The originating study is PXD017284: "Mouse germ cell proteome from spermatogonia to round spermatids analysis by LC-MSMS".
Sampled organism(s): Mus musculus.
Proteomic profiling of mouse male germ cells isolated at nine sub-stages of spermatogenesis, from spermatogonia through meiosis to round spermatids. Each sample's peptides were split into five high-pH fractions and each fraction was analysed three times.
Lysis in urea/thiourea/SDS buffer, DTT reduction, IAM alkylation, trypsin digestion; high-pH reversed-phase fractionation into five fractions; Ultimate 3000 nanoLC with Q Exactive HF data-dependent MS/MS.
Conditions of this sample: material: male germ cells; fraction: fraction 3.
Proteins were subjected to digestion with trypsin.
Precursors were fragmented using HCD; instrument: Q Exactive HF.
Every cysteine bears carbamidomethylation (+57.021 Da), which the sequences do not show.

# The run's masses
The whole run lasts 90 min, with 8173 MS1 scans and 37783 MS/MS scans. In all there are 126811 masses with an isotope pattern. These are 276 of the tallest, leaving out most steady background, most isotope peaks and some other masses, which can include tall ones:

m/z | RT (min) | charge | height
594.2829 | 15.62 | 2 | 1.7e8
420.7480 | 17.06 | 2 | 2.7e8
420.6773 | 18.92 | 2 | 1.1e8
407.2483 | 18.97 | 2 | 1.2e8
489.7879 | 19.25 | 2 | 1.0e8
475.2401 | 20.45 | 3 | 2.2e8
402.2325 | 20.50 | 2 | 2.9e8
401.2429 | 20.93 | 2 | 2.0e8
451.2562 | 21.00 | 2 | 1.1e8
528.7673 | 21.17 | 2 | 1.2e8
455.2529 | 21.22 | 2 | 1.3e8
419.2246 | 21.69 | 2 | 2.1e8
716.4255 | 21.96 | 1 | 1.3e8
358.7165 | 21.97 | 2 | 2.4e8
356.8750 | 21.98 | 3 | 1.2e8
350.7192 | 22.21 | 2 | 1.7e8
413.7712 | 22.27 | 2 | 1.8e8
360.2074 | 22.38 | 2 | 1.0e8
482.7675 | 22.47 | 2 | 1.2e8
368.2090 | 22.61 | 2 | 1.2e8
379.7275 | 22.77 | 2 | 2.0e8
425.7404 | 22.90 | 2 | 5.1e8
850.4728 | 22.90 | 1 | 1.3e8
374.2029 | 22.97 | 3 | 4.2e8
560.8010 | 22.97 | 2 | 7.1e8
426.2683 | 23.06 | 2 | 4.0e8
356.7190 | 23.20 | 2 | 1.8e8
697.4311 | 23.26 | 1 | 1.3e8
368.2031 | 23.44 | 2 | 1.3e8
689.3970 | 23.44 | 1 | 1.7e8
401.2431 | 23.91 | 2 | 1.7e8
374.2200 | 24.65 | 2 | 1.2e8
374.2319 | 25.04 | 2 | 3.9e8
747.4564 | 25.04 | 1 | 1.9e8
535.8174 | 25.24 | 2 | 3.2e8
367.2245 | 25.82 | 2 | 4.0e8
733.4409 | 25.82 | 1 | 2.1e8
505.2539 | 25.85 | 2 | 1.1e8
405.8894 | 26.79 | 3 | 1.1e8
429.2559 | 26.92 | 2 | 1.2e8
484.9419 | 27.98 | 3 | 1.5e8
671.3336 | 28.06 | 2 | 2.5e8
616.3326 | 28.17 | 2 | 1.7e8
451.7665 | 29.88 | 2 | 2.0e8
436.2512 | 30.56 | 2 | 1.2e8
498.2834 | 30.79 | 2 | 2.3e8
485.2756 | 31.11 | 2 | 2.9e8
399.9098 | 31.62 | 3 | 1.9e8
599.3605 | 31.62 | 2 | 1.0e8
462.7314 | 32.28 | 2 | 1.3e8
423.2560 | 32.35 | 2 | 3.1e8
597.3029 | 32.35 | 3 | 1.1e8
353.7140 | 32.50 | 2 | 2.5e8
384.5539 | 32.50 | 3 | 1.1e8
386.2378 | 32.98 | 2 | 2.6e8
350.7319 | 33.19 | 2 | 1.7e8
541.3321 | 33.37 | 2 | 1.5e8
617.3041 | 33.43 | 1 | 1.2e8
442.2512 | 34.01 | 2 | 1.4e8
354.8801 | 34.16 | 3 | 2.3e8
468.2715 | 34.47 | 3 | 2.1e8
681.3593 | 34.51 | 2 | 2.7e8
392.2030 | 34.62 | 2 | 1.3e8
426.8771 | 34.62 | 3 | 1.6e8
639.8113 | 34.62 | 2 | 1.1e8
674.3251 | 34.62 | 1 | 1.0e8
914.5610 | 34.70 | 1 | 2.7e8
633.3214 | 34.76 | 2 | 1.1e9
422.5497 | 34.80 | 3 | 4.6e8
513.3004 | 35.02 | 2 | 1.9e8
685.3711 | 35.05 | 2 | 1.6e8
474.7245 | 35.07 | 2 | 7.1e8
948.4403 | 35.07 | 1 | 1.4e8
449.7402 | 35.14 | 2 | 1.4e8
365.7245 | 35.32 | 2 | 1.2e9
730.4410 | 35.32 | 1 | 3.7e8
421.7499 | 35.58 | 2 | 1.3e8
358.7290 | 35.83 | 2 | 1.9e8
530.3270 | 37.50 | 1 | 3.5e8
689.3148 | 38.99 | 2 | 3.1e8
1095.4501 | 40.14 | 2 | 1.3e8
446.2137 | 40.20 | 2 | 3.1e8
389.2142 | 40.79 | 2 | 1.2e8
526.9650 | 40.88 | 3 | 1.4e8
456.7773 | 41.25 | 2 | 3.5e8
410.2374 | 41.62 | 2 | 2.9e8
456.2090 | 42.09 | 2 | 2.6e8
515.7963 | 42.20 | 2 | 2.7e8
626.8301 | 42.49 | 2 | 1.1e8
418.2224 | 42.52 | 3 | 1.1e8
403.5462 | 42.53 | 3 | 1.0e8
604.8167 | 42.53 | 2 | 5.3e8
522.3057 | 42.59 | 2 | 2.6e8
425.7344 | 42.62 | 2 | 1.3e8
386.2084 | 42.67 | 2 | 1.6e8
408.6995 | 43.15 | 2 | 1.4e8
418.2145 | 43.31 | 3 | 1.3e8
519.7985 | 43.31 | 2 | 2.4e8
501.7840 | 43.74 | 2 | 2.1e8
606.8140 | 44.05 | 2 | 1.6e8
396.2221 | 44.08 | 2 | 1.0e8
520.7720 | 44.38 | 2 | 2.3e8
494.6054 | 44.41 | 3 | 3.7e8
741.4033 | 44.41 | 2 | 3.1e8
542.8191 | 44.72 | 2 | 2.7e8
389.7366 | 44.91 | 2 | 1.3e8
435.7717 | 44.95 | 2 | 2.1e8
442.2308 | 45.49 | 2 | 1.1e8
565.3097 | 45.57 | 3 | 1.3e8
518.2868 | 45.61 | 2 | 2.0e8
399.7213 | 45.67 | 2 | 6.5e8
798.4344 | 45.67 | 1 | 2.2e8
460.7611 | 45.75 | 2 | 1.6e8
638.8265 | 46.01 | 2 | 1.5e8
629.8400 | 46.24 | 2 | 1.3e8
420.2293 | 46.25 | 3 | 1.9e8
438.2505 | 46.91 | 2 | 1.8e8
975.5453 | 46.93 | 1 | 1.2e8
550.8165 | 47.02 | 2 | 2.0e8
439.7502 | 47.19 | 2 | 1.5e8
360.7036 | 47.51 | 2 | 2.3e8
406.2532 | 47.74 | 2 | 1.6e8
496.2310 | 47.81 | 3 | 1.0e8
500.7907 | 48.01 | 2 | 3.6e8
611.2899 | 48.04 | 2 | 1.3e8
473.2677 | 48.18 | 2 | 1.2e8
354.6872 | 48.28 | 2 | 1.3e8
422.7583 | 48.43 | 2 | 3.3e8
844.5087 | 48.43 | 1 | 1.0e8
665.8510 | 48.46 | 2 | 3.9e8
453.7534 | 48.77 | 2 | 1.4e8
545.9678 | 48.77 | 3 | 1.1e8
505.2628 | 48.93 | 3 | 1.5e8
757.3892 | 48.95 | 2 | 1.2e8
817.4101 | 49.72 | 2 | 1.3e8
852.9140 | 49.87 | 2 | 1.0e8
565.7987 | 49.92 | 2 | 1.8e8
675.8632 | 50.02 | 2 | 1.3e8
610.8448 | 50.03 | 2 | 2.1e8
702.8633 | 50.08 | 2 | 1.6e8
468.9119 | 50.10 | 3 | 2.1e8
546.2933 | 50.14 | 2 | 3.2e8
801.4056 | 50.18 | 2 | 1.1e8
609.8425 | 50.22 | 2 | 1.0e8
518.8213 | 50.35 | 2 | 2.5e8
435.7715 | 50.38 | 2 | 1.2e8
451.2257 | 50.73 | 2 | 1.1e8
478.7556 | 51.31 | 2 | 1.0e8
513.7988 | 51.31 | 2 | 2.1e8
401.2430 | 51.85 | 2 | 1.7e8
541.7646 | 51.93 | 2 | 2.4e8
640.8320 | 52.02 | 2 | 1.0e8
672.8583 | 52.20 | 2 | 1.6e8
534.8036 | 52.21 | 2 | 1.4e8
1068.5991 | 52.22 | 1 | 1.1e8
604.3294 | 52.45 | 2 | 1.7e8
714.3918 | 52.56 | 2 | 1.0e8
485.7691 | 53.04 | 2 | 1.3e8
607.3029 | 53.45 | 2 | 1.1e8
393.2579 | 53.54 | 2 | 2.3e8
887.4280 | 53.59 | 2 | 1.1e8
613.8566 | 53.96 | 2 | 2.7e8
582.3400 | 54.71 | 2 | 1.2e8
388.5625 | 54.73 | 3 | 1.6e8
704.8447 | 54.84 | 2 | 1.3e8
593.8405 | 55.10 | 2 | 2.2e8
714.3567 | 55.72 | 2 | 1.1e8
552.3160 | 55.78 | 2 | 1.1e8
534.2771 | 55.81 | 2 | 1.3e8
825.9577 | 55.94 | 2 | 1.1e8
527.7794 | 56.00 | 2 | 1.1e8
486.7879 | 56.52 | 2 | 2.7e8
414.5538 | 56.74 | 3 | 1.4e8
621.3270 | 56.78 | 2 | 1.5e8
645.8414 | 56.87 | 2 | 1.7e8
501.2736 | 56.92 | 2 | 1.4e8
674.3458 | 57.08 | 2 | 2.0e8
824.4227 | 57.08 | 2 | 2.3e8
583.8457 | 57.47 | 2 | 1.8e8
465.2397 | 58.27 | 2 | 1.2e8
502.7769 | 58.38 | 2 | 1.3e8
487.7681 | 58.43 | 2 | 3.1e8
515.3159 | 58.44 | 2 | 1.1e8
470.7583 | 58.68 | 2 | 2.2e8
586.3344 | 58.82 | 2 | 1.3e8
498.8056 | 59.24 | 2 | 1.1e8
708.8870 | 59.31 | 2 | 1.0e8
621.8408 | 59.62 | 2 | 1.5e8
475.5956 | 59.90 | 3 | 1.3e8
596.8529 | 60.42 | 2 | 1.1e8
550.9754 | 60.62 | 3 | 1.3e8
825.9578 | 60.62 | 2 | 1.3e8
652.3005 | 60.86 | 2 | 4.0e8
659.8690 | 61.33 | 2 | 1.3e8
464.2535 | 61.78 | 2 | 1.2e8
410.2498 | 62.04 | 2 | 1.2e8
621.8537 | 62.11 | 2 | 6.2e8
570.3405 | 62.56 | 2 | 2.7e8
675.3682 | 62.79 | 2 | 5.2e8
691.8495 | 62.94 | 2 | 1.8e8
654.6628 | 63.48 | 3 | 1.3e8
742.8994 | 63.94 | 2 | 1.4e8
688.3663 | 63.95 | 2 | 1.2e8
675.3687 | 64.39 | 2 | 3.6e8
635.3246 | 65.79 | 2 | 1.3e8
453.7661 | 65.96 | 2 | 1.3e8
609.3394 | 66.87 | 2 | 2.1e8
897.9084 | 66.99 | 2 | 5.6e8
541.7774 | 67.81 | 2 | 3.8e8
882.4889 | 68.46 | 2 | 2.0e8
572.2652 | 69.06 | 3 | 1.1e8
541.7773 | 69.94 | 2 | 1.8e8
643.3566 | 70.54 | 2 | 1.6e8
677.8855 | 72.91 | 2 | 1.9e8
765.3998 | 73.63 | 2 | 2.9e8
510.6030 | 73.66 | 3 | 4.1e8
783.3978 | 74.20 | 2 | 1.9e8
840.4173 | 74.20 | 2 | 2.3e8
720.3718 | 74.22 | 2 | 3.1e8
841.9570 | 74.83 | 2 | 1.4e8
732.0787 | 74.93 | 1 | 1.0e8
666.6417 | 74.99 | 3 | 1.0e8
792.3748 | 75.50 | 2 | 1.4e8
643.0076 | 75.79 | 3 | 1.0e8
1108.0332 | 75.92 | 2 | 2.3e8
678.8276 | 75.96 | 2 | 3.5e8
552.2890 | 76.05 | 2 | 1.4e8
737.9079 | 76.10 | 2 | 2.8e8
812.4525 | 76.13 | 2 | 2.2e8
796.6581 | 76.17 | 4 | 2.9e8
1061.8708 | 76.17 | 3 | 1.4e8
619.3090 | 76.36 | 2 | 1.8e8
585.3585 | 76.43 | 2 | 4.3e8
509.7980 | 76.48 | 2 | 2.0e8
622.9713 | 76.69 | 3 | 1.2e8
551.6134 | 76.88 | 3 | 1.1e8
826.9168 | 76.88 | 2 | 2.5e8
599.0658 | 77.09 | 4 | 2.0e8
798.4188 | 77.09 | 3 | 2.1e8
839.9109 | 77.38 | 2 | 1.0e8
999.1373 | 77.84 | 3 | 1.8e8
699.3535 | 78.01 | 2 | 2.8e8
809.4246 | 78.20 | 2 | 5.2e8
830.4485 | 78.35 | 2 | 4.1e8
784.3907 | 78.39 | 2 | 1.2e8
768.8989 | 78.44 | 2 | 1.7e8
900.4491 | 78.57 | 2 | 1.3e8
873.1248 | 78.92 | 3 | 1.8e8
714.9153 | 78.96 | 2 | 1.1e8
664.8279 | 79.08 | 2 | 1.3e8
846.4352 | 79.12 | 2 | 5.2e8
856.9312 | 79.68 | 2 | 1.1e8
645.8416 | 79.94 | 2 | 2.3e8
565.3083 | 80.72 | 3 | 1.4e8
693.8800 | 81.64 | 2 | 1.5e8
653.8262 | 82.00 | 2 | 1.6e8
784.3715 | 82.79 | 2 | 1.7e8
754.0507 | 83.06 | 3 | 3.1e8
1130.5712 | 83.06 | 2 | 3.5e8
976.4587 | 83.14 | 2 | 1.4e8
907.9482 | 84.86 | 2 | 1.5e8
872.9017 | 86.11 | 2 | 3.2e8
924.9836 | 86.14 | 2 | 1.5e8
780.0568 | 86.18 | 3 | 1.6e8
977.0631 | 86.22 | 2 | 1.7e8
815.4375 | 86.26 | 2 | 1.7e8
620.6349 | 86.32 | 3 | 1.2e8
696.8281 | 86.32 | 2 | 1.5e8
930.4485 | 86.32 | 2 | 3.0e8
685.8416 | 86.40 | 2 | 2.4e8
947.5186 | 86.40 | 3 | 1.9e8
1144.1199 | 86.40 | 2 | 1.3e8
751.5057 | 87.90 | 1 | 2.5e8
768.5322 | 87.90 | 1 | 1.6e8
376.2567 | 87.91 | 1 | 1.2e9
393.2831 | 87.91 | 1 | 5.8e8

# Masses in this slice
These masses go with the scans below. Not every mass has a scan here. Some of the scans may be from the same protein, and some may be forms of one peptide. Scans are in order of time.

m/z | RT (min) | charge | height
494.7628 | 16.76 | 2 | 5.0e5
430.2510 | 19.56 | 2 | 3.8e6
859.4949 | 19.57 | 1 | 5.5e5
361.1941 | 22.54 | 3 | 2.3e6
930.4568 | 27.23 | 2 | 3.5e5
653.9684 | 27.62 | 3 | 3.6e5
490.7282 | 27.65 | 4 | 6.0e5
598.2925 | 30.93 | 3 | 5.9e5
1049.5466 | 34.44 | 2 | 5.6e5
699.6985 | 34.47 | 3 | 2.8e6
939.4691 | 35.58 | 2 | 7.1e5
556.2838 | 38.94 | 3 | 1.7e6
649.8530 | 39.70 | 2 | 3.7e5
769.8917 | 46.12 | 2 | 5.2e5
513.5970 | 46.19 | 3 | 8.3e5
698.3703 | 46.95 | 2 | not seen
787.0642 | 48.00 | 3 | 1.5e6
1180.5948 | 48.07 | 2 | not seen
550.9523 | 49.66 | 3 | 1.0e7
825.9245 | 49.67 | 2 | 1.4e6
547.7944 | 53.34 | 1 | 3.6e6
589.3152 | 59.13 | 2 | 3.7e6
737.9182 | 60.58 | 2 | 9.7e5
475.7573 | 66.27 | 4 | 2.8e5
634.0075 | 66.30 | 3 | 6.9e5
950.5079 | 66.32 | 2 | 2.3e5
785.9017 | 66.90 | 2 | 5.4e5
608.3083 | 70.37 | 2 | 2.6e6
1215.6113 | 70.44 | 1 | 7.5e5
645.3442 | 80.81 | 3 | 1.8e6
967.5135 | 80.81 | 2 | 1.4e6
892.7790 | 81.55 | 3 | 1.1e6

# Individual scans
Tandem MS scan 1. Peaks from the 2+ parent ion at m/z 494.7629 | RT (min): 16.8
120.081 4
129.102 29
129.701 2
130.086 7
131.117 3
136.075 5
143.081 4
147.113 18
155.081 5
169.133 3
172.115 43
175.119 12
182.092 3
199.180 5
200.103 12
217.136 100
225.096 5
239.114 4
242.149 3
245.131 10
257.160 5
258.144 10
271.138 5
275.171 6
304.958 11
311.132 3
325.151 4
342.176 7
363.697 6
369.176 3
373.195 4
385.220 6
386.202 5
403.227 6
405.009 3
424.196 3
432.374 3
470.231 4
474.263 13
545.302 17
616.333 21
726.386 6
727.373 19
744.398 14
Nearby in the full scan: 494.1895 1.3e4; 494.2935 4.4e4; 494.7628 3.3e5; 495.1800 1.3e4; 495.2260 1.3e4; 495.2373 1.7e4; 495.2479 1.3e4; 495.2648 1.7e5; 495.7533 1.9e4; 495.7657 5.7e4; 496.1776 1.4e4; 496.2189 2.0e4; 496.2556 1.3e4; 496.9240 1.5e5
Explained peaks: 147.113 [y1+ +K] | 275.171 [y2+ +Q] | 403.227 [y3+ +Q] | 474.263 [y4+ +A] | 545.302 [y5+ +A] | 616.333 [y6+ +A] | 744.398 [y7+ +Q] | 245.131 [b2+ +MI] | 129.102 [y1-H2O+] | 130.086 [y1-NH3+] | 257.160 [y2-H2O+] | 258.144 [y2-NH3+] | 385.220 [y3-H2O+] | 386.202 [y3-NH3+] | 727.373 [y7-NH3+] | 217.136 [a2+] | 143.081 [AA internal] | 200.103 [QA internal] | 242.149 [IQ internal] | 271.138 [QAA internal] | 342.176 [QAAA internal]
Peptide matches:
- MIQAAAQQK | 0.99
Source protein: Sedoheptulokinase (Shpk, Q9D5J6)

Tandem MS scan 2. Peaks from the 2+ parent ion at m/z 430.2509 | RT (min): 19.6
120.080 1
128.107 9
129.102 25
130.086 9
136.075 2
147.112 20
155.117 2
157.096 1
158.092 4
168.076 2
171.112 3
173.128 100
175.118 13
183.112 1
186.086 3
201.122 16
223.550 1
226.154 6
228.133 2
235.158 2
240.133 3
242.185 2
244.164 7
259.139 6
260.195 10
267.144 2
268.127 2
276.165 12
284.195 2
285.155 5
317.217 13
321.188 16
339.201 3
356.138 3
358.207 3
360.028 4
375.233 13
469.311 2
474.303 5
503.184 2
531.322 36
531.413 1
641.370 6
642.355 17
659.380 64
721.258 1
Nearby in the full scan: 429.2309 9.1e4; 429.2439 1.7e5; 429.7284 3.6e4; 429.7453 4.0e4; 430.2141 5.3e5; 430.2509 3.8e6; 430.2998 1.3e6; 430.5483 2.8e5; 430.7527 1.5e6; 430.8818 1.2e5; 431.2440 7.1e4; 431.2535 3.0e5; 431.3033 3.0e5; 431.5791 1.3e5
Explained peaks: 175.118 [y1+ +R] | 276.165 [y2+ +T] | 375.233 [y3+ +V] | 474.303 [y4+ +V] | 531.322 [y5+ +G] | 659.380 [y6+ +Q] | 201.122 [b2+ +TV] | 158.092 [y1-NH3+] | 259.139 [y2-NH3+] | 358.207 [y3-NH3+] | 641.370 [y6-H2O+] | 642.355 [y6-NH3+] | 321.188 [y6-H2O++] | 183.112 [b2-H2O+] | 173.128 [a2+] | 129.102 [GV-CO internal] | 157.096 [GV internal] | 186.086 [QG internal] | 228.133 [VQ internal] | 285.155 [VQG internal]
Peptide matches:
- TVQGVVTR | 0.99
Source protein: RNA helicase Mov10l1 (Mov10l1, D3YWG8)

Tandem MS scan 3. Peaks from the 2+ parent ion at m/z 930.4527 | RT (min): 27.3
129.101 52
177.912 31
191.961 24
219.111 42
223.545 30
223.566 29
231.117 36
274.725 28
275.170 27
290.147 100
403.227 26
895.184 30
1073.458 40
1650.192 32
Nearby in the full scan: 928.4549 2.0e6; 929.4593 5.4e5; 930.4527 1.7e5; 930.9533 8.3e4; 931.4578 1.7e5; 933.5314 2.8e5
Explained peaks: 275.170 [y3+ +AGK] | 219.111 [b2+ +FA] | 290.147 [b3+ +A] | 403.227 [b4+ +L] | 129.101 [y1-H2O+]
Peptide matches:
- FAALMQHQATDKDQAGK | 0.90
Source protein: Lariat debranching enzyme (Dbr1, Q923B1)

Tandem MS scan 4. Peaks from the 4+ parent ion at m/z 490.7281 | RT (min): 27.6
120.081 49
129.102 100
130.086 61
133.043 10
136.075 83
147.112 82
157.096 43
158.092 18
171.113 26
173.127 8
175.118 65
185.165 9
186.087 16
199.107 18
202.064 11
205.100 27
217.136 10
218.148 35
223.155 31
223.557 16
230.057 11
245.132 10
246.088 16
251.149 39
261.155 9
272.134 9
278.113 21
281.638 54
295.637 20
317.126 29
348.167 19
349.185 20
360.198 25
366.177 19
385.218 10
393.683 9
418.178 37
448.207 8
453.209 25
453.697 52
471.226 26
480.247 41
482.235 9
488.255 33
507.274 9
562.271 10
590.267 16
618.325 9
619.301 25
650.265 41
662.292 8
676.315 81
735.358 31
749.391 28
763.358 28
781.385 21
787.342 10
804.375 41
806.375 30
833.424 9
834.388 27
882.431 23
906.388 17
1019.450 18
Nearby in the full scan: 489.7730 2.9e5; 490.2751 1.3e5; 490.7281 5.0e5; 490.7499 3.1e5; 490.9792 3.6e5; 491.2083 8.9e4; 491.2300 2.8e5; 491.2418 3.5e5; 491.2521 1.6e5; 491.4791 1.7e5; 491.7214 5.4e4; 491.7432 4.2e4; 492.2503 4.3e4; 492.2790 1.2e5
Explained peaks: 175.118 [y1+ +R] | 360.198 [y3+ +AN] | 488.255 [y4+ +Q] | 619.301 [y5+ +M] | 676.315 [y6+ +G] | 804.375 [y7+ +Q] | 471.226 [y8++ +H] | 251.149 [b2+ +HL] | 366.177 [b3+ +N[Deamidated]] | 453.209 [b4+ +S] | 590.267 [b5+ +H] | 295.637 [b5++] | 418.178 [b7++ +MN] | 906.388 [b8+ +A] | 453.697 [b8++] | 158.092 [y1-NH3+] | 272.134 [y2-NH3+] | 787.342 [y7-NH3+] | 348.167 [b3-H2O+] | 662.292 [b12-H2O++] | 223.155 [a2+] | 562.271 [a5+] | 317.126 [MNA internal]
Peptide matches:
- HLN[Deamidated]SHMNALHQGMQANR | 0.99
Source protein: Glucose-6-phosphate 1-dehydrogenase X (G6pdx, Q00612)

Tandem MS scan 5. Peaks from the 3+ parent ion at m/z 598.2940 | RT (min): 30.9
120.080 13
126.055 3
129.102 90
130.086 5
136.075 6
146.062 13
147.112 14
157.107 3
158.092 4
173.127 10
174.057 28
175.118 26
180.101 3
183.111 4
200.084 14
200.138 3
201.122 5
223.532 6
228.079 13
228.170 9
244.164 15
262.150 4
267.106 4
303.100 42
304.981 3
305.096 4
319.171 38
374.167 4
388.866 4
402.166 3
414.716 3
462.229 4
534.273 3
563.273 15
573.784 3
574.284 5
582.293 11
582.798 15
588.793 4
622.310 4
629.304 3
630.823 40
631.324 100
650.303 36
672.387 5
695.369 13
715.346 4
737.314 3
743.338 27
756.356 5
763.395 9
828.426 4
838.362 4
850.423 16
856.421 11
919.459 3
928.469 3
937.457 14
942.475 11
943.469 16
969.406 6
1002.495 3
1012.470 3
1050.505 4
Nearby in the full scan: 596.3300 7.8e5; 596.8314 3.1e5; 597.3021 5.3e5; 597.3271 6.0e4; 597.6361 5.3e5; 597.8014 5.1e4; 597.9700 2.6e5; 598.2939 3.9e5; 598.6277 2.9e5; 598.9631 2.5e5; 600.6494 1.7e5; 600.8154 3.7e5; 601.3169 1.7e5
Explained peaks: 175.118 [y1+ +R] | 462.229 [y4+ +ASE] | 563.273 [y5+ +T] | 650.303 [y6+ +S] | 763.395 [y7+ +L] | 850.423 [y8+ +S] | 937.457 [y9+ +S] | 582.798 [y11++ +NL] | 629.304 [b7+] | 743.338 [b8+ +N] | 856.421 [b9+ +L] | 943.469 [b10+ +S] | 157.107 [y1-H2O+] | 158.092 [y1-NH3+] | 374.167 [y3-NH3+] | 919.459 [y9-H2O+] | 573.784 [y11-H2O++] | 574.284 [y11-NH3++] | 1012.470 [b11-H2O+] | 715.346 [a8+] | 828.426 [a9+]
Peptide matches:
- GGSRPSSNLSSLSTASER | 0.99
Source protein: Bromodomain-containing protein 9 (Brd9, Q3UQU0)

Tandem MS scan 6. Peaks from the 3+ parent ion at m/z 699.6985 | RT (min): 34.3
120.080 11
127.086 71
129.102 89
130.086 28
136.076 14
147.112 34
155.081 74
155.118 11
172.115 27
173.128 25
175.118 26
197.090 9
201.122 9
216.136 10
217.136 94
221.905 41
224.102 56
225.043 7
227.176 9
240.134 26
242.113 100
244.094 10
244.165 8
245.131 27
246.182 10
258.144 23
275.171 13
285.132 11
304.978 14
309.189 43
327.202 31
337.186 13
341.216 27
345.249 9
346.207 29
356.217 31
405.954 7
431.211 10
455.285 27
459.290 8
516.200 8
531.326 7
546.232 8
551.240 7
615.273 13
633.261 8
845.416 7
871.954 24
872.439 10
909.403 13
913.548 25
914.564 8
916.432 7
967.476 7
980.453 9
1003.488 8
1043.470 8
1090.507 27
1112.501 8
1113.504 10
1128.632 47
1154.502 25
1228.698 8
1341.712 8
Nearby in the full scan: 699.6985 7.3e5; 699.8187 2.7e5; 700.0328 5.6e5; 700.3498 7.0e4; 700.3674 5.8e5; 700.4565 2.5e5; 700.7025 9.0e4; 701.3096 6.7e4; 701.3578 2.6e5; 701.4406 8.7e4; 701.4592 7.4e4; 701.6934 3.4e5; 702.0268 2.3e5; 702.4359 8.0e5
Explained peaks: 147.112 [y1+ +K] | 275.171 [y2+ +Q] | 346.207 [y3+ +A] | 459.290 [y4+ +L] | 913.548 [y9+] | 1128.632 [y11+ +SQ] | 871.954 [y17++] | 155.081 [b2+ +GP] | 242.113 [b3+ +S] | 129.102 [y1-H2O+] | 130.086 [y1-NH3+] | 258.144 [y2-NH3+] | 224.102 [b3-H2O+] | 337.186 [b4-H2O+] | 967.476 [b20-NH3++] | 127.086 [a2+] | 240.134 [PAA internal] | 327.202 [AALA internal]
Peptide matches:
- GPSISADQNVSQSKPAALAQK | 0.90
Source protein: Mitochondrial nucleoid-associated protein 1 (Mtnap1, Q6PIX9)

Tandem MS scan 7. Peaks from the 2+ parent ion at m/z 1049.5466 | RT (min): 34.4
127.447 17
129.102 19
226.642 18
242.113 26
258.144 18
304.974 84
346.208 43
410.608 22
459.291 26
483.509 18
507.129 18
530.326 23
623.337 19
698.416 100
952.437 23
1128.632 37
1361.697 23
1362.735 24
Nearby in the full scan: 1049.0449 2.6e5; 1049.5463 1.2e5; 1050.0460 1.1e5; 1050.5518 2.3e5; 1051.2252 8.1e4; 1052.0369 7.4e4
Explained peaks: 346.208 [y3+ +AQK] | 459.291 [y4+ +L] | 530.326 [y5+ +A] | 698.416 [y7+ +PA] | 1128.632 [y11+] | 242.113 [b3+ +GPS] | 129.102 [y1-H2O+] | 258.144 [y2-NH3+] | 952.437 [b10-NH3+]
Peptide matches:
- GPSISADQNVSQSKPAALAQK picked at isotope +1 | 0.90
Source protein: Mitochondrial nucleoid-associated protein 1 (Mtnap1, Q6PIX9)

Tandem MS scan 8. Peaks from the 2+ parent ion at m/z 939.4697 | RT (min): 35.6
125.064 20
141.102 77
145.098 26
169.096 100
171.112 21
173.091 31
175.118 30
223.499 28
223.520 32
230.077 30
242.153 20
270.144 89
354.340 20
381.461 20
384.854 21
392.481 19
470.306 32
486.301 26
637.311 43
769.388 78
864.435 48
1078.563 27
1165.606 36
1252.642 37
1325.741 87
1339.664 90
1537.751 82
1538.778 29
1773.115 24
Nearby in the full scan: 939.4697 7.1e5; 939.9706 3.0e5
Explained peaks: 637.311 [y6+] | 864.435 [y8+ +NI] | 1078.563 [y10+ +TI] | 1165.606 [y11+ +S] | 1252.642 [y12+ +S] | 1339.664 [y13+ +S] | 1537.751 [y15+ +PT] | 769.388 [y15++] | 173.091 [b2+ +TA] | 270.144 [b3+ +P] | 145.098 [a2+] | 242.153 [a3+] | 141.102 [AP-CO internal] | 169.096 [AP internal]
Peptide matches:
- TAPAPTSSSTININTSTSK | 0.99
Source protein: CDK2-associated and cullin domain-containing protein 1 (Cacul1, Q8R0X2)

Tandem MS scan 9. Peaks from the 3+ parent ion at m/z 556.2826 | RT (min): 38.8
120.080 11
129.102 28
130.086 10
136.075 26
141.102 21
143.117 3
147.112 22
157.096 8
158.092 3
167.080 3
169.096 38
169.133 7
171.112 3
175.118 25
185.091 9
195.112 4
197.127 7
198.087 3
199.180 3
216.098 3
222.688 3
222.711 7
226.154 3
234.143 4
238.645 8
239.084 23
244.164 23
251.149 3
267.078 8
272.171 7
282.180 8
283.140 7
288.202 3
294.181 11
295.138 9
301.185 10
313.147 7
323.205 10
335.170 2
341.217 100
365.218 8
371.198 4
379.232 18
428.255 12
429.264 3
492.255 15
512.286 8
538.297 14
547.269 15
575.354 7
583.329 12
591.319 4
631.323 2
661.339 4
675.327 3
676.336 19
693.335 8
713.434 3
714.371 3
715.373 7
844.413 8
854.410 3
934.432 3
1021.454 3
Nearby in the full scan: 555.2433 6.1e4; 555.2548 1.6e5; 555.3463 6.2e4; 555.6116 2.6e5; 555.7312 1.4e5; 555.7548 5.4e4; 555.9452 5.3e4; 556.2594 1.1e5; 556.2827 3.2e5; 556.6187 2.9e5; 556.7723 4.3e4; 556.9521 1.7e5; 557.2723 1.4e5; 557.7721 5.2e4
Explained peaks: 147.112 [y1+ +K] | 234.143 [y2+ +S] | 371.198 [y3+ +H] | 631.323 [y5+ +M[Oxidation]L] | 934.432 [y8+ +STD] | 1021.454 [y9+ +S] | 693.335 [y13++] | 169.096 [b2+ +PA] | 282.180 [b3+ +I] | 379.232 [b4+ +P] | 575.354 [b6+ +PV] | 129.102 [y1-H2O+] | 130.086 [y1-NH3+] | 661.339 [y13-CH4SO++] | 141.102 [a2+] | 294.181 [PPV internal] | 365.218 [PPVA internal]
Peptide matches:
- PAIPPVASSTDM[Oxidation]LHSK | 0.99
Source protein: Cytoskeleton-associated protein 5 (Ckap5, A2AGT5)

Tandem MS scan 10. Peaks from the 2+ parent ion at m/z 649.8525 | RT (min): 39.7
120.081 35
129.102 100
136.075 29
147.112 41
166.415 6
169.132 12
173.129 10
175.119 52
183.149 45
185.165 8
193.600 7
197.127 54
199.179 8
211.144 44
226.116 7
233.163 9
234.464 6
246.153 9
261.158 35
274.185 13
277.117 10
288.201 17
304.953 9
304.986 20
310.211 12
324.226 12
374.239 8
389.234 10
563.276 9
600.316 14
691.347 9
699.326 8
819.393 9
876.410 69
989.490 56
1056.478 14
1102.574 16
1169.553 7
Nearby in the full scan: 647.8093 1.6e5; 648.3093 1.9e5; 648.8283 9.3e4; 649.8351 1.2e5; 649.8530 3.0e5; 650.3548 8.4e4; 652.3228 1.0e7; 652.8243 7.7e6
Explained peaks: 175.119 [y1+ +R] | 246.153 [y2+ +A] | 563.276 [y5+ +TSE] | 691.347 [y6+ +Q] | 819.393 [y7+ +Q] | 876.410 [y8+ +G] | 989.490 [y9+ +L] | 1102.574 [y10+ +L] | 600.316 [y11++ +P] | 197.127 [b2+ +VP] | 310.211 [b3+ +L] | 169.132 [a2+] | 324.226 [PLL internal]
Peptide matches:
- VPLLGQQTSEAR | 0.99
Source protein: Ral guanine nucleotide dissociation stimulator-like 3 (Rgl3, Q3UYI5)

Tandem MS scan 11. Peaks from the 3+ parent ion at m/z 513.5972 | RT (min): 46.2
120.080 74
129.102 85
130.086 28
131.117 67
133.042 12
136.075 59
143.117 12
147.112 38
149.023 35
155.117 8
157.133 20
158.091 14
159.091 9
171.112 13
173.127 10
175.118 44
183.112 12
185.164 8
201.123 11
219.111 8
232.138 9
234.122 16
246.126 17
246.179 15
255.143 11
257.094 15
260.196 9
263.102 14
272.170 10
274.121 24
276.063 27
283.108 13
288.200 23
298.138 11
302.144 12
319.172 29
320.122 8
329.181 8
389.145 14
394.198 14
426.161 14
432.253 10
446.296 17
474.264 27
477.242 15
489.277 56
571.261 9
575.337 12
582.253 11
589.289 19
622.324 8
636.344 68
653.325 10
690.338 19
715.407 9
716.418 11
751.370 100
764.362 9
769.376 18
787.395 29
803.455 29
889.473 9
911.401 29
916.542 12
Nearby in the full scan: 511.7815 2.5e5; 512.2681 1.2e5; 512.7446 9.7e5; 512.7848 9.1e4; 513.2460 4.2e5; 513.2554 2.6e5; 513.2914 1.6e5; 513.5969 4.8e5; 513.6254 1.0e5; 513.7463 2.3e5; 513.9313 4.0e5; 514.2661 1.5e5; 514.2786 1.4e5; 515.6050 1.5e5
Explained peaks: 175.118 [y1+ +R] | 272.170 [y2+ +P] | 474.264 [y4+ +TT] | 589.289 [y5+ +D] | 690.338 [y6+ +T] | 787.395 [y7+ +P] | 394.198 [y7++] | 653.325 [b5+] | 158.091 [y1-NH3+] | 255.143 [y2-NH3+] | 769.376 [y7-H2O+] | 426.161 [FDY internal] | 120.080 [imm. F] | 136.075 [imm. Y]
Peptide matches:
- VKFDYVPTDTTPR | 0.99
Source protein: ATPase MORC2A (Morc2a, Q69ZX6)
Likely also present: LCDFGISGR (2+), giving 232.138 [y2+] | 274.121 [b2+] | 319.172 [y3+] | 389.145 [b3+] | 432.253 [y4+] | 489.277 [y5+] | 636.344 [y6+] | 751.370 [y7+] | 911.401 [y8+]

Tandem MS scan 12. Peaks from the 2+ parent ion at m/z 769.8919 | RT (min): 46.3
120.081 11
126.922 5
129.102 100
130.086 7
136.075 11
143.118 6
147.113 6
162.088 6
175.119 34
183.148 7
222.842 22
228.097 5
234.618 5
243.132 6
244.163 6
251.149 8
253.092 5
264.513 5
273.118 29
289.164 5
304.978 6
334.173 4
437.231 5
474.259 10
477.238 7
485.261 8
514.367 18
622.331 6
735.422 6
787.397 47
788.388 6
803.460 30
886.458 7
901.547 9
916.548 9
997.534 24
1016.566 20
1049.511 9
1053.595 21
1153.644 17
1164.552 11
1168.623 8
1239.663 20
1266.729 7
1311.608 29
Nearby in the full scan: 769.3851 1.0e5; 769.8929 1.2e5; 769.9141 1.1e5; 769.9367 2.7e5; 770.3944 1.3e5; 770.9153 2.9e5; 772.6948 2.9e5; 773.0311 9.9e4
The same neutral mass as scan 11, at another charge and at about the same time. The peaks in common include that scan's y1+, y4+ and y7+.
Explained peaks: 175.119 [y1+ +R] | 474.259 [y4+ +TTP] | 787.397 [y7+ +PTD] | 886.458 [y8+ +V] | 1049.511 [y9+ +Y] | 1164.552 [y10+ +D] | 1311.608 [y11+ +F] | 120.081 [imm. F] | 136.075 [imm. Y]
Peptide matches:
- VKFDYVPTDTTPR | 0.99
Source protein: ATPase MORC2A (Morc2a, Q69ZX6)
Likely also present: KAVADHLSSDLILR (2+), giving 514.367 [y4+] | 622.331 [b6+] | 803.460 [y7+] | 1053.595 [y9+] | 1168.623 [y10+] | 1239.663 [y11+]

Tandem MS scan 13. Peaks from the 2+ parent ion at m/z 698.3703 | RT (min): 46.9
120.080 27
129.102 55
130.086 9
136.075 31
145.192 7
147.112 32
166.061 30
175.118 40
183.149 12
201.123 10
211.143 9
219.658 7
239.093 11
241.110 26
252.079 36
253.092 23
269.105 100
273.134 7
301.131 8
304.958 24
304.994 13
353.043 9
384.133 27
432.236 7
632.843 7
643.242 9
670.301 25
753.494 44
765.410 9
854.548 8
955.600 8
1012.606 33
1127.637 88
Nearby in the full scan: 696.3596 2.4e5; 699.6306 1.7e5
Explained peaks: 175.118 [y1+ +R] | 753.494 [y7+] | 854.548 [y8+ +T] | 955.600 [y9+ +T] | 1012.606 [y10+ +G] | 1127.637 [y11+ +D] | 632.843 [y12++ +H] | 269.105 [b2+ +MH] | 384.133 [b3+ +D] | 643.242 [b6+ +GTT] | 241.110 [a2+] | 183.149 [PL-CO internal] | 211.143 [PL internal] | 253.092 [HD internal]
Peptide matches:
- MHDGTTPLILAAR | 0.99
Source protein: Neurogenic locus notch homolog protein 1 (Notch1, Q01705)

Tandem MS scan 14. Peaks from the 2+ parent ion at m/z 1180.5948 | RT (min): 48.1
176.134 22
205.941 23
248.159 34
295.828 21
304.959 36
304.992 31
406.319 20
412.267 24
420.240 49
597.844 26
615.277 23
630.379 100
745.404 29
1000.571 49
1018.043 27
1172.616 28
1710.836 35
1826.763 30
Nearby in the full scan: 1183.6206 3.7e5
Explained peaks: 248.159 [y2+ +TK] | 420.240 [y4+ +TA] | 630.379 [y6+ +PI] | 745.404 [y7+ +D] | 1172.616 [y12+] | 1710.836 [y18-NH3+] | 615.277 [b6-NH3+]
Peptide matches:
- MSVTNVQEGAGLGQGGKDPITATK picked at isotope +1 | 0.60
- anything else | 0.40
Source protein: Mitochondrial nucleoid-associated protein 1 (Mtnap1, Q6PIX9), if the peptide is right

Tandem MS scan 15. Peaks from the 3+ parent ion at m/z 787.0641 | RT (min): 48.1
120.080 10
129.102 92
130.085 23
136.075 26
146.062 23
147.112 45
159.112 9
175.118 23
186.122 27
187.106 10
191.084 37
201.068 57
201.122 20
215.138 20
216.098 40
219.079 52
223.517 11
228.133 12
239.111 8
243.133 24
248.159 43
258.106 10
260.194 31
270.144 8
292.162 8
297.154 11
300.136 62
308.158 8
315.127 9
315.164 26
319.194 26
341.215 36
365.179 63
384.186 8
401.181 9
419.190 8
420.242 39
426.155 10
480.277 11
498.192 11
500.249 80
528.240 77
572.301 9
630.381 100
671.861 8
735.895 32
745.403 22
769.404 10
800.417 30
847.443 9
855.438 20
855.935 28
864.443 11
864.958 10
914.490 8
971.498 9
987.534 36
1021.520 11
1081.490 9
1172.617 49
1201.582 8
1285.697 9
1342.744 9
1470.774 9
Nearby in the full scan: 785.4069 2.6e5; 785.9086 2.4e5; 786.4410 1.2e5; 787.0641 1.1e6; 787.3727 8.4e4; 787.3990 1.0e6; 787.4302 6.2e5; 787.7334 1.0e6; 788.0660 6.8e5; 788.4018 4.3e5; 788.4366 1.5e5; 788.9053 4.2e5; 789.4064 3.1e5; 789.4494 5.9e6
Explained peaks: 147.112 [y1+ +K] | 248.159 [y2+ +T] | 319.194 [y3+ +A] | 420.242 [y4+ +T] | 630.381 [y6+ +PI] | 745.403 [y7+ +D] | 987.534 [y10+ +GGK] | 1172.617 [y12+ +GQ] | 1285.697 [y13+ +L] | 1342.744 [y14+ +G] | 671.861 [y14++] | 1470.774 [y16+ +GA] | 735.895 [y16++] | 800.417 [y17++ +E] | 864.443 [y18++ +Q] | 1021.520 [y21++ +TNV] | 219.079 [b2+ +MS] | 419.190 [b4+ +VT] | 129.102 [y1-H2O+] | 130.085 [y1-NH3+] | 855.438 [y18-H2O++] | 855.935 [y18-NH3++] | 201.068 [b2-H2O+] | 300.136 [b3-H2O+] | 401.181 [b4-H2O+] | 191.084 [a2+] | 159.112 [SV-CO internal] | 186.122 [GK internal] | 187.106 [SV internal] | 201.122 [VT internal] | 215.138 [IT internal] | 216.098 [TN internal] | 228.133 [VQ internal] | 258.106 [QE internal] | 297.154 [VTN-H2O internal] | 315.127 [QEG internal] | 315.164 [VTN internal]
Peptide matches:
- MSVTNVQEGAGLGQGGKDPITATK | 0.99
Source protein: Mitochondrial nucleoid-associated protein 1 (Mtnap1, Q6PIX9)

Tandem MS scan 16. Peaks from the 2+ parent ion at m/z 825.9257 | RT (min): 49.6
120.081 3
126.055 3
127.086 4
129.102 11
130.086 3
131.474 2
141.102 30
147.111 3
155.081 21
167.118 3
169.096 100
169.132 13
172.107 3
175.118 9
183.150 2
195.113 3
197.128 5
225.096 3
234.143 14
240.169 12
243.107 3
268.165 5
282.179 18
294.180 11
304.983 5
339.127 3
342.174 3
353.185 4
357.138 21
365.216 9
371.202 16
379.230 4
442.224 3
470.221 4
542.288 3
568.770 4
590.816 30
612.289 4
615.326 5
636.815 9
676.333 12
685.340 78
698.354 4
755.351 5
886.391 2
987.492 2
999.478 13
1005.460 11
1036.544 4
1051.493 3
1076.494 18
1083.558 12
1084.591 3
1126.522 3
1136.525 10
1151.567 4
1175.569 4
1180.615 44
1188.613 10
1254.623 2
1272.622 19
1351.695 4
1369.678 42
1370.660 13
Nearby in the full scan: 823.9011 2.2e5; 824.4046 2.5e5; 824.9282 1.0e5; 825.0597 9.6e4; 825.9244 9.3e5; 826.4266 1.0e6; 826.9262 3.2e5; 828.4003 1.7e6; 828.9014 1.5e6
Relative to scan 9, this peptide measures about 15.99 Da lighter. Shared peaks include that scan's b2+, b3+, b4+, y1+, y2+ and y3+. Shifted by that mass, divided by the ion's charge: that scan's y5+ to 615.326, y9+ to 1005.460, y13++ to 685.340.
Explained peaks: 147.111 [y1+ +K] | 234.143 [y2+ +S] | 371.202 [y3+ +H] | 615.326 [y5+ +ML] | 1005.460 [y9+] | 1076.494 [y10+ +A] | 1175.569 [y11+ +V] | 1272.622 [y12+ +P] | 636.815 [y12++] | 1369.678 [y13+ +P] | 685.340 [y13++] | 169.096 [b2+ +PA] | 282.179 [b3+ +I] | 379.230 [b4+ +P] | 1036.544 [b11+] | 129.102 [y1-H2O+] | 130.086 [y1-NH3+] | 1254.623 [y12-H2O+] | 676.333 [y13-H2O++] | 141.102 [a2+] | 167.118 [PP-CO internal] | 169.132 [PV-CO internal] | 195.113 [PP internal] | 197.128 [PV internal] | 225.096 [HS internal] | 268.165 [PVA internal] | 294.180 [PPV internal] | 365.216 [PPVA internal]
Peptide matches:
- PAIPPVASSTDMLHSK | 0.99
Source protein: Cytoskeleton-associated protein 5 (Ckap5, A2AGT5)

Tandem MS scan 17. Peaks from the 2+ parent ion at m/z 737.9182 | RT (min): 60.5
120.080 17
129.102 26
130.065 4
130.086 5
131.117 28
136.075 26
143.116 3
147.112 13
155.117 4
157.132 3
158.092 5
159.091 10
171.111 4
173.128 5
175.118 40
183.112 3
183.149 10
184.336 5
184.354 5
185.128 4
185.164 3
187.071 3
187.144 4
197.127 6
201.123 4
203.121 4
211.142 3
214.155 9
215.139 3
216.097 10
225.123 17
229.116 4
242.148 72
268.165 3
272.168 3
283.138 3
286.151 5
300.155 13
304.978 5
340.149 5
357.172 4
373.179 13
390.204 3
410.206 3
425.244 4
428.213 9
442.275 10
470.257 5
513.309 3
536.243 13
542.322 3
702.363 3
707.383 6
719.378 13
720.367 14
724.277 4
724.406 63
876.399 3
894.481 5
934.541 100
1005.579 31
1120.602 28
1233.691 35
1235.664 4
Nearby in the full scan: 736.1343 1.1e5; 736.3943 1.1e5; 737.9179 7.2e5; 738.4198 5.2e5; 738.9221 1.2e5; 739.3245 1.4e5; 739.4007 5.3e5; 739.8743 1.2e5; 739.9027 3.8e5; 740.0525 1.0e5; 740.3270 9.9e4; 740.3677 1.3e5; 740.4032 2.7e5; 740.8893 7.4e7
Explained peaks: 175.118 [y1+ +R] | 442.275 [y4+ +PVA] | 513.309 [y5+ +A] | 724.406 [y7+ +PN] | 934.541 [y9+ +PI] | 1005.579 [y10+ +A] | 1120.602 [y11+ +D] | 1233.691 [y12+ +L] | 242.148 [b2+ +LQ] | 470.257 [b4+ +LD] | 158.092 [y1-NH3+] | 425.244 [y4-NH3+] | 707.383 [y7-NH3+] | 225.123 [b2-NH3+] | 214.155 [a2+] | 143.116 [VA-CO internal] | 171.111 [VA internal] | 183.149 [PI-CO internal] | 187.071 [DA internal] | 197.127 [PV internal] | 201.123 [LD-CO internal] | 211.142 [PI internal] | 229.116 [LD internal] | 268.165 [APV internal] | 283.138 [PNA internal] | 300.155 [LDA internal] | 357.172 [QLD internal] | 428.213 [QLDA internal]
Peptide matches:
- LQLDAPIPNAPVAR | 0.99
Source protein: Cell division cycle protein 20 homolog (Cdc20, Q9JJ66)

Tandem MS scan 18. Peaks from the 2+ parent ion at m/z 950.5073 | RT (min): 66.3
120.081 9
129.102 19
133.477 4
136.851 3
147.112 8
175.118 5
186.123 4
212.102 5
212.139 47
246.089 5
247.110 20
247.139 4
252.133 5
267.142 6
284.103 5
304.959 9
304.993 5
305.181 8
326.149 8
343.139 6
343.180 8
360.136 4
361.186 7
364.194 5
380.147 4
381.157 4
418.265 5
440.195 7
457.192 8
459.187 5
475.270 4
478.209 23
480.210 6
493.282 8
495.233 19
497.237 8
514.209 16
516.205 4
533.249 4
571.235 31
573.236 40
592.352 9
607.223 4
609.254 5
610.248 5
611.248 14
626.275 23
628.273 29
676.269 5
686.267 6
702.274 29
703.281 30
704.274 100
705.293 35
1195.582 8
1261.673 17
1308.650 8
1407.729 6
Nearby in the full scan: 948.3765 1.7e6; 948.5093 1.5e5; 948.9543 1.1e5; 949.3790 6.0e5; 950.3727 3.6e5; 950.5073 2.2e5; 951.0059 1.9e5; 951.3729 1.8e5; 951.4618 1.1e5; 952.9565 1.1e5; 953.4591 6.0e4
Explained peaks: 147.112 [y1+ +K] | 305.181 [y3+ +SA] | 418.265 [y4+ +L] | 1195.582 [y11+] | 1308.650 [y12+ +I] | 1407.729 [y13+ +V] | 493.282 [b4+] | 592.352 [b5+ +V] | 129.102 [y1-H2O+] | 475.270 [b4-H2O+] | 120.081 [imm. F]
Peptide matches:
- KNLHVIDLDDATFLSAK | 0.90
Source protein: ARL14 effector protein (Arl14ep, Q8BIX3)

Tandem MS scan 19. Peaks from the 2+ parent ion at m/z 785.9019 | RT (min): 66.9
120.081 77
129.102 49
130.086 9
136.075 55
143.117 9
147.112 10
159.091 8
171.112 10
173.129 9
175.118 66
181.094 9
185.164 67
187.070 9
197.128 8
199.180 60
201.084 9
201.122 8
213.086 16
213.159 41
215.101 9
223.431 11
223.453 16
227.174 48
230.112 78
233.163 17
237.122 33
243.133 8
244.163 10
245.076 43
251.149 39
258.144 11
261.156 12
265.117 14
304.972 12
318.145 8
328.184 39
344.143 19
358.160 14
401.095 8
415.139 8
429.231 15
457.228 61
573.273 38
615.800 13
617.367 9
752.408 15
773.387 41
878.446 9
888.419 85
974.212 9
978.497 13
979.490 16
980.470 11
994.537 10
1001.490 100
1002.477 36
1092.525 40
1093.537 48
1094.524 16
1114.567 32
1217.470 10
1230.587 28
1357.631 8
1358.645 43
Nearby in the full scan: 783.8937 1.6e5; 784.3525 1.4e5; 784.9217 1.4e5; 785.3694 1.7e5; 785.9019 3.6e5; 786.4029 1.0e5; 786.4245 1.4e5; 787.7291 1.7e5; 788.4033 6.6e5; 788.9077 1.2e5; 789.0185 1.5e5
Explained peaks: 175.118 [y1+ +R] | 573.273 [y5+] | 773.387 [y7+ +SL] | 888.419 [y8+ +D] | 1001.490 [y9+ +L] | 1114.567 [y10+ +I] | 1358.645 [y12+ +DE] | 213.159 [b2+ +IV] | 328.184 [b3+ +D] | 457.228 [b4+ +E] | 185.164 [a2+] | 429.231 [a4+] | 344.143 [VDE internal] | 358.160 [DEI internal]
Peptide matches:
- IVDEILDSLSSSHR | 0.99
Source protein: F-actin-uncapping protein LRRC16A (Carmil1, Q6EDY6)

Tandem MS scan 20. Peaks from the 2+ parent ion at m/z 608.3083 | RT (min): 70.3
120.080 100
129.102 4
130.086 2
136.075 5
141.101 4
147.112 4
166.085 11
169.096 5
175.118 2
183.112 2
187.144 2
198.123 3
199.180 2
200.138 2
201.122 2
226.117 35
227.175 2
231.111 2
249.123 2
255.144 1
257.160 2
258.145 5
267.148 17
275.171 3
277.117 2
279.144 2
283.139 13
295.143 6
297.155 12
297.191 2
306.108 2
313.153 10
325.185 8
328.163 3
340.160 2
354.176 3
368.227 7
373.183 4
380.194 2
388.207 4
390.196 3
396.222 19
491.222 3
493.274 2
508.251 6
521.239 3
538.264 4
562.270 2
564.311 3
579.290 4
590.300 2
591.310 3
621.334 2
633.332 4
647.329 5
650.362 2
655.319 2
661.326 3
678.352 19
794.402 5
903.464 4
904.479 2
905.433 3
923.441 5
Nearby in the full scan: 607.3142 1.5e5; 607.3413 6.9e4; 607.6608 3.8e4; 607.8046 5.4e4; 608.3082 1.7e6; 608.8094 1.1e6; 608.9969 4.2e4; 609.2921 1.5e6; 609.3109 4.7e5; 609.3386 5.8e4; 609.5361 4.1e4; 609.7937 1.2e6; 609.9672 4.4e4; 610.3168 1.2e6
Explained peaks: 166.085 [y1+ +F] | 313.153 [y2+ +F] | 538.264 [y4+ +PQ] | 169.096 [b2+ +AP] | 297.155 [b3+ +Q] | 396.222 [b4+ +V] | 493.274 [b5+ +P] | 564.311 [b6+ +A] | 678.352 [b7+ +N] | 903.464 [b9+ +PQ] | 295.143 [y2-H2O+] | 521.239 [y4-NH3+] | 279.144 [b3-H2O+] | 661.326 [b7-NH3+] | 141.101 [a2+] | 368.227 [a4+] | 650.362 [a7+] | 198.123 [PQ-CO internal] | 226.117 [PQ internal] | 283.139 [PAN internal] | 325.185 [PQV internal] | 340.160 [NPQ internal] | 373.183 [PQF internal] | 380.194 [PANP internal] | 508.251 [PANPQ internal] | 655.319 [PANPQF internal] | 120.080 [imm. F]
Peptide matches:
- APQVPANPQFF | 0.99
Source protein: Predicted gene 4779 (Gm4779, A0A1B0GR91)

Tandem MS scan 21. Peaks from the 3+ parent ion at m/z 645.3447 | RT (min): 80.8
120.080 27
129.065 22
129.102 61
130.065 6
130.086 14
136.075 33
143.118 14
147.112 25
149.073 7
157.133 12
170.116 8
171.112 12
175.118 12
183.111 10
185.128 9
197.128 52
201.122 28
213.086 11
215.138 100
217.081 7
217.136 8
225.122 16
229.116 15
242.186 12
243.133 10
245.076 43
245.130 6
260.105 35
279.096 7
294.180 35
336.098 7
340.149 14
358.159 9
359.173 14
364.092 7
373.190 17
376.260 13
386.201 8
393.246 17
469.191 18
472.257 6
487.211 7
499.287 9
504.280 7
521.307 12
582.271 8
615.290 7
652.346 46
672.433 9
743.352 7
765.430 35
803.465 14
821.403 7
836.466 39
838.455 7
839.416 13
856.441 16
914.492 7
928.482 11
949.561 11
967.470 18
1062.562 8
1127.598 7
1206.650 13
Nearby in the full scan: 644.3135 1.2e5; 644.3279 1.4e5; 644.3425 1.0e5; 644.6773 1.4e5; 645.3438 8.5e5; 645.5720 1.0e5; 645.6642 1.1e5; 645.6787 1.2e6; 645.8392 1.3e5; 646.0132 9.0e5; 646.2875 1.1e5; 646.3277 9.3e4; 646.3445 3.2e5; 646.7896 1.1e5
Explained peaks: 147.112 [y1+ +K] | 294.180 [y2+ +F] | 393.246 [y3+ +V] | 197.128 [y3++] | 521.307 [y4+ +Q] | 652.346 [y5+ +M] | 765.430 [y6+ +I] | 836.466 [y7+ +A] | 1206.650 [y10+ +EQL] | 243.133 [b2+ +EI] | 358.159 [b3+ +D] | 129.102 [y1-H2O+] | 130.086 [y1-NH3+] | 504.280 [y4-NH3+] | 225.122 [b2-H2O+] | 340.149 [b3-H2O+] | 469.191 [b4-H2O+] | 582.271 [b5-H2O+] | 839.416 [b7-H2O+] | 967.470 [b8-H2O+] | 215.138 [a2+] | 157.133 [LA-CO internal] | 185.128 [LA internal] | 201.122 [ID-CO internal] | 217.081 [DE-CO internal] | 217.136 [IM-CO internal] | 229.116 [ID internal] | 242.186 [LK internal] | 245.076 [DE internal] | 245.130 [IM internal] | 260.105 [MQ internal] | 359.173 [MQV internal] | 373.190 [IMQ internal] | 386.201 [KEQ internal] | 472.257 [IMQV internal] | 499.287 [LKEQ internal] | 120.080 [imm. F]
Peptide matches:
- EIDELKEQLAIMQVFK | 0.99
Source protein: Predicted gene 4779 (Gm4779, A0A1B0GR91)

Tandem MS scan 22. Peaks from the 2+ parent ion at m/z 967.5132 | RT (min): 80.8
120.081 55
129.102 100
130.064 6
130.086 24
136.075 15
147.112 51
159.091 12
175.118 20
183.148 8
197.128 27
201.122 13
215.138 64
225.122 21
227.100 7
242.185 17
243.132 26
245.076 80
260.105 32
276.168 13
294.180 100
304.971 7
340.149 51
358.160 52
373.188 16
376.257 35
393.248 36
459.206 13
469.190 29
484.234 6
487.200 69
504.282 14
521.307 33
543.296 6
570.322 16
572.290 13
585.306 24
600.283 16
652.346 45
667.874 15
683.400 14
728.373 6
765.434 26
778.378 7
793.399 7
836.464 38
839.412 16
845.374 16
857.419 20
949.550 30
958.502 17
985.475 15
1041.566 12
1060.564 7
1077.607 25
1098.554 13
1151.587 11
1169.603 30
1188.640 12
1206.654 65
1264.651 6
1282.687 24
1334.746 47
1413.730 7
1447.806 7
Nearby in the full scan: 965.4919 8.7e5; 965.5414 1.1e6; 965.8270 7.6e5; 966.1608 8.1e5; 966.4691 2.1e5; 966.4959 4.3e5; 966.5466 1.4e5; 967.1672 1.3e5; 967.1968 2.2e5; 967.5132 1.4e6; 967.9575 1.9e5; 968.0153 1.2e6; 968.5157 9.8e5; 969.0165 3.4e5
Same neutral mass as scan 21, in a different charge state and at about the same time. Shared peaks include that scan's y1+, y2+, y3+, y4+, y5+, y6+, y7+ and y10+.
Explained peaks: 147.112 [y1+ +K] | 294.180 [y2+ +F] | 393.248 [y3+ +V] | 521.307 [y4+ +Q] | 652.346 [y5+ +M] | 765.434 [y6+ +I] | 836.464 [y7+ +A] | 949.550 [y8+ +L] | 1077.607 [y9+ +Q] | 1206.654 [y10+ +E] | 1334.746 [y11+ +K] | 667.874 [y11++] | 1447.806 [y12+ +L] | 243.132 [b2+ +EI] | 358.160 [b3+ +D] | 487.200 [b4+ +E] | 600.283 [b5+ +L] | 728.373 [b6+ +K] | 857.419 [b7+ +E] | 985.475 [b8+ +Q] | 1098.554 [b9+ +L] | 1169.603 [b10+ +A] | 585.306 [b10++] | 1282.687 [b11+ +I] | 1413.730 [b12+ +M] | 129.102 [y1-H2O+] | 130.086 [y1-NH3+] | 276.168 [y2-H2O+] | 504.282 [y4-NH3+] | 1188.640 [y10-H2O+] | 225.122 [b2-H2O+] | 340.149 [b3-H2O+] | 469.190 [b4-H2O+] | 839.412 [b7-H2O+] | 484.234 [b8-H2O++] | 1151.587 [b10-H2O+] | 215.138 [a2+] | 459.206 [a4+] | 572.290 [a5+] | 958.502 [parent-H2O++] | 242.185 [LK internal] | 245.076 [DE internal] | 260.105 [MQ internal] | 373.188 [IMQ internal] | 120.081 [imm. F]
Peptide matches:
- EIDELKEQLAIMQVFK | 0.99
Source protein: Predicted gene 4779 (Gm4779, A0A1B0GR91)

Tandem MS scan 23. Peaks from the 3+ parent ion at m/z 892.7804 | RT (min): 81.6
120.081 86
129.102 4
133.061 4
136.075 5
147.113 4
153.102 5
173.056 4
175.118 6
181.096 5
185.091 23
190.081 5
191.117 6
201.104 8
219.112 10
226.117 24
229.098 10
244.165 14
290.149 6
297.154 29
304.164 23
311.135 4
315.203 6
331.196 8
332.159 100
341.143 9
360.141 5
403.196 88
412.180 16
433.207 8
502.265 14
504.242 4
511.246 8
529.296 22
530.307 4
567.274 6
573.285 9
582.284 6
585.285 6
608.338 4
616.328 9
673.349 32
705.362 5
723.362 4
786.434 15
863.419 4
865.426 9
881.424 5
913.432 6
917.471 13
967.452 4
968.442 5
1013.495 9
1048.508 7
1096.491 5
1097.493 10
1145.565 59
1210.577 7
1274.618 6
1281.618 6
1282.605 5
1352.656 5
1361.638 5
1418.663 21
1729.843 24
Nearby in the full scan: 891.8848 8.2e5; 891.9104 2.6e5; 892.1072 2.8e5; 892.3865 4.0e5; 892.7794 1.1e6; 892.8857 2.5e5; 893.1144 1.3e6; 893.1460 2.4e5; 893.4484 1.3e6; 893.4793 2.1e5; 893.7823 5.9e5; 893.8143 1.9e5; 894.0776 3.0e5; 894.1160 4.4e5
Explained peaks: no assignments
Peptide matches: none found

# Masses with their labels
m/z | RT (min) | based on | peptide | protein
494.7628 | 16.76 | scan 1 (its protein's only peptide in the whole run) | MIQAAAQQK | Shpk (rests on one peptide)
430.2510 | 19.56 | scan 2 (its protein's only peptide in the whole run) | TVQGVVTR | Mov10l1 (rests on one peptide)
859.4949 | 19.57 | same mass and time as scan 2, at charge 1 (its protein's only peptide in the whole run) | TVQGVVTR | Mov10l1 (rests on one peptide)
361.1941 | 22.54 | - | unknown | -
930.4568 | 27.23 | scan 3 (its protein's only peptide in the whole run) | FAALMQHQATDKDQAGK | Dbr1 (rests on one peptide)
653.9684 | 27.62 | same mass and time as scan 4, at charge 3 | HLN[Deamidated]SHMNALHQGMQANR | G6pdx
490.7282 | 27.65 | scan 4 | HLN[Deamidated]SHMNALHQGMQANR | G6pdx
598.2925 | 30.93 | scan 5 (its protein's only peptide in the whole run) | GGSRPSSNLSSLSTASER | Brd9 (rests on one peptide)
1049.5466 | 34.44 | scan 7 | GPSISADQNVSQSKPAALAQK picked at isotope +1 | Mtnap1
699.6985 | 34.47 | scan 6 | GPSISADQNVSQSKPAALAQK | Mtnap1
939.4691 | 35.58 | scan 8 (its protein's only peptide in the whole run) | TAPAPTSSSTININTSTSK | Cacul1 (rests on one peptide)
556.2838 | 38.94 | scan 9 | PAIPPVASSTDM[Oxidation]LHSK | Ckap5
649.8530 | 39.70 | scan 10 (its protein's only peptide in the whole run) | VPLLGQQTSEAR | Rgl3 (rests on one peptide)
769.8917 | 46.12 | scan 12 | VKFDYVPTDTTPR | Morc2a
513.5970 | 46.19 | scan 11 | VKFDYVPTDTTPR | Morc2a
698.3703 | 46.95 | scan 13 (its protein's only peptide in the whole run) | MHDGTTPLILAAR | Notch1 (rests on one peptide)
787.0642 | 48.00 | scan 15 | MSVTNVQEGAGLGQGGKDPITATK | Mtnap1
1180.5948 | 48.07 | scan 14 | MSVTNVQEGAGLGQGGKDPITATK picked at isotope +1 (uncertain) | Mtnap1, if the peptide is right
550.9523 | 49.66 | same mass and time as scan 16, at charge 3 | PAIPPVASSTDMLHSK | Ckap5
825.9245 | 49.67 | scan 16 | PAIPPVASSTDMLHSK | Ckap5
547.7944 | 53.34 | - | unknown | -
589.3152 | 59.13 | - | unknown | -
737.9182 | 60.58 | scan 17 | LQLDAPIPNAPVAR | Cdc20
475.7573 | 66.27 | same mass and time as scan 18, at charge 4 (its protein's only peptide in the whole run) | KNLHVIDLDDATFLSAK | Arl14ep (rests on one peptide)
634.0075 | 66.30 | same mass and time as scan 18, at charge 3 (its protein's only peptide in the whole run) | KNLHVIDLDDATFLSAK | Arl14ep (rests on one peptide)
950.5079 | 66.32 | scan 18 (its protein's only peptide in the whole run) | KNLHVIDLDDATFLSAK | Arl14ep (rests on one peptide)
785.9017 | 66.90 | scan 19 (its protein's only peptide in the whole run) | IVDEILDSLSSSHR | Carmil1 (rests on one peptide)
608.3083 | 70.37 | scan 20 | APQVPANPQFF | Predicted gene 4779 (A0A1B0GR91)
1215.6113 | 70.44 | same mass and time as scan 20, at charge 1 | APQVPANPQFF | Predicted gene 4779 (A0A1B0GR91)
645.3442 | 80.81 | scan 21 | EIDELKEQLAIMQVFK | Predicted gene 4779 (A0A1B0GR91)
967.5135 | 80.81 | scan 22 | EIDELKEQLAIMQVFK | Predicted gene 4779 (A0A1B0GR91)
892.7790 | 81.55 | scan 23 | unknown | -

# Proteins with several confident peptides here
- Scans 6, 7 and 15: 2 peptides of Mitochondrial nucleoid-associated protein 1 (Mtnap1, Q6PIX9). These scans cover residues 32-52 and 310-333 of its 558 residues. Scan 14 may belong here too.
- Scans 20, 21 and 22: 2 peptides of Predicted gene 4779 (Gm4779, A0A1B0GR91). These scans cover residues 480-490 and 540-555 of its 561 residues.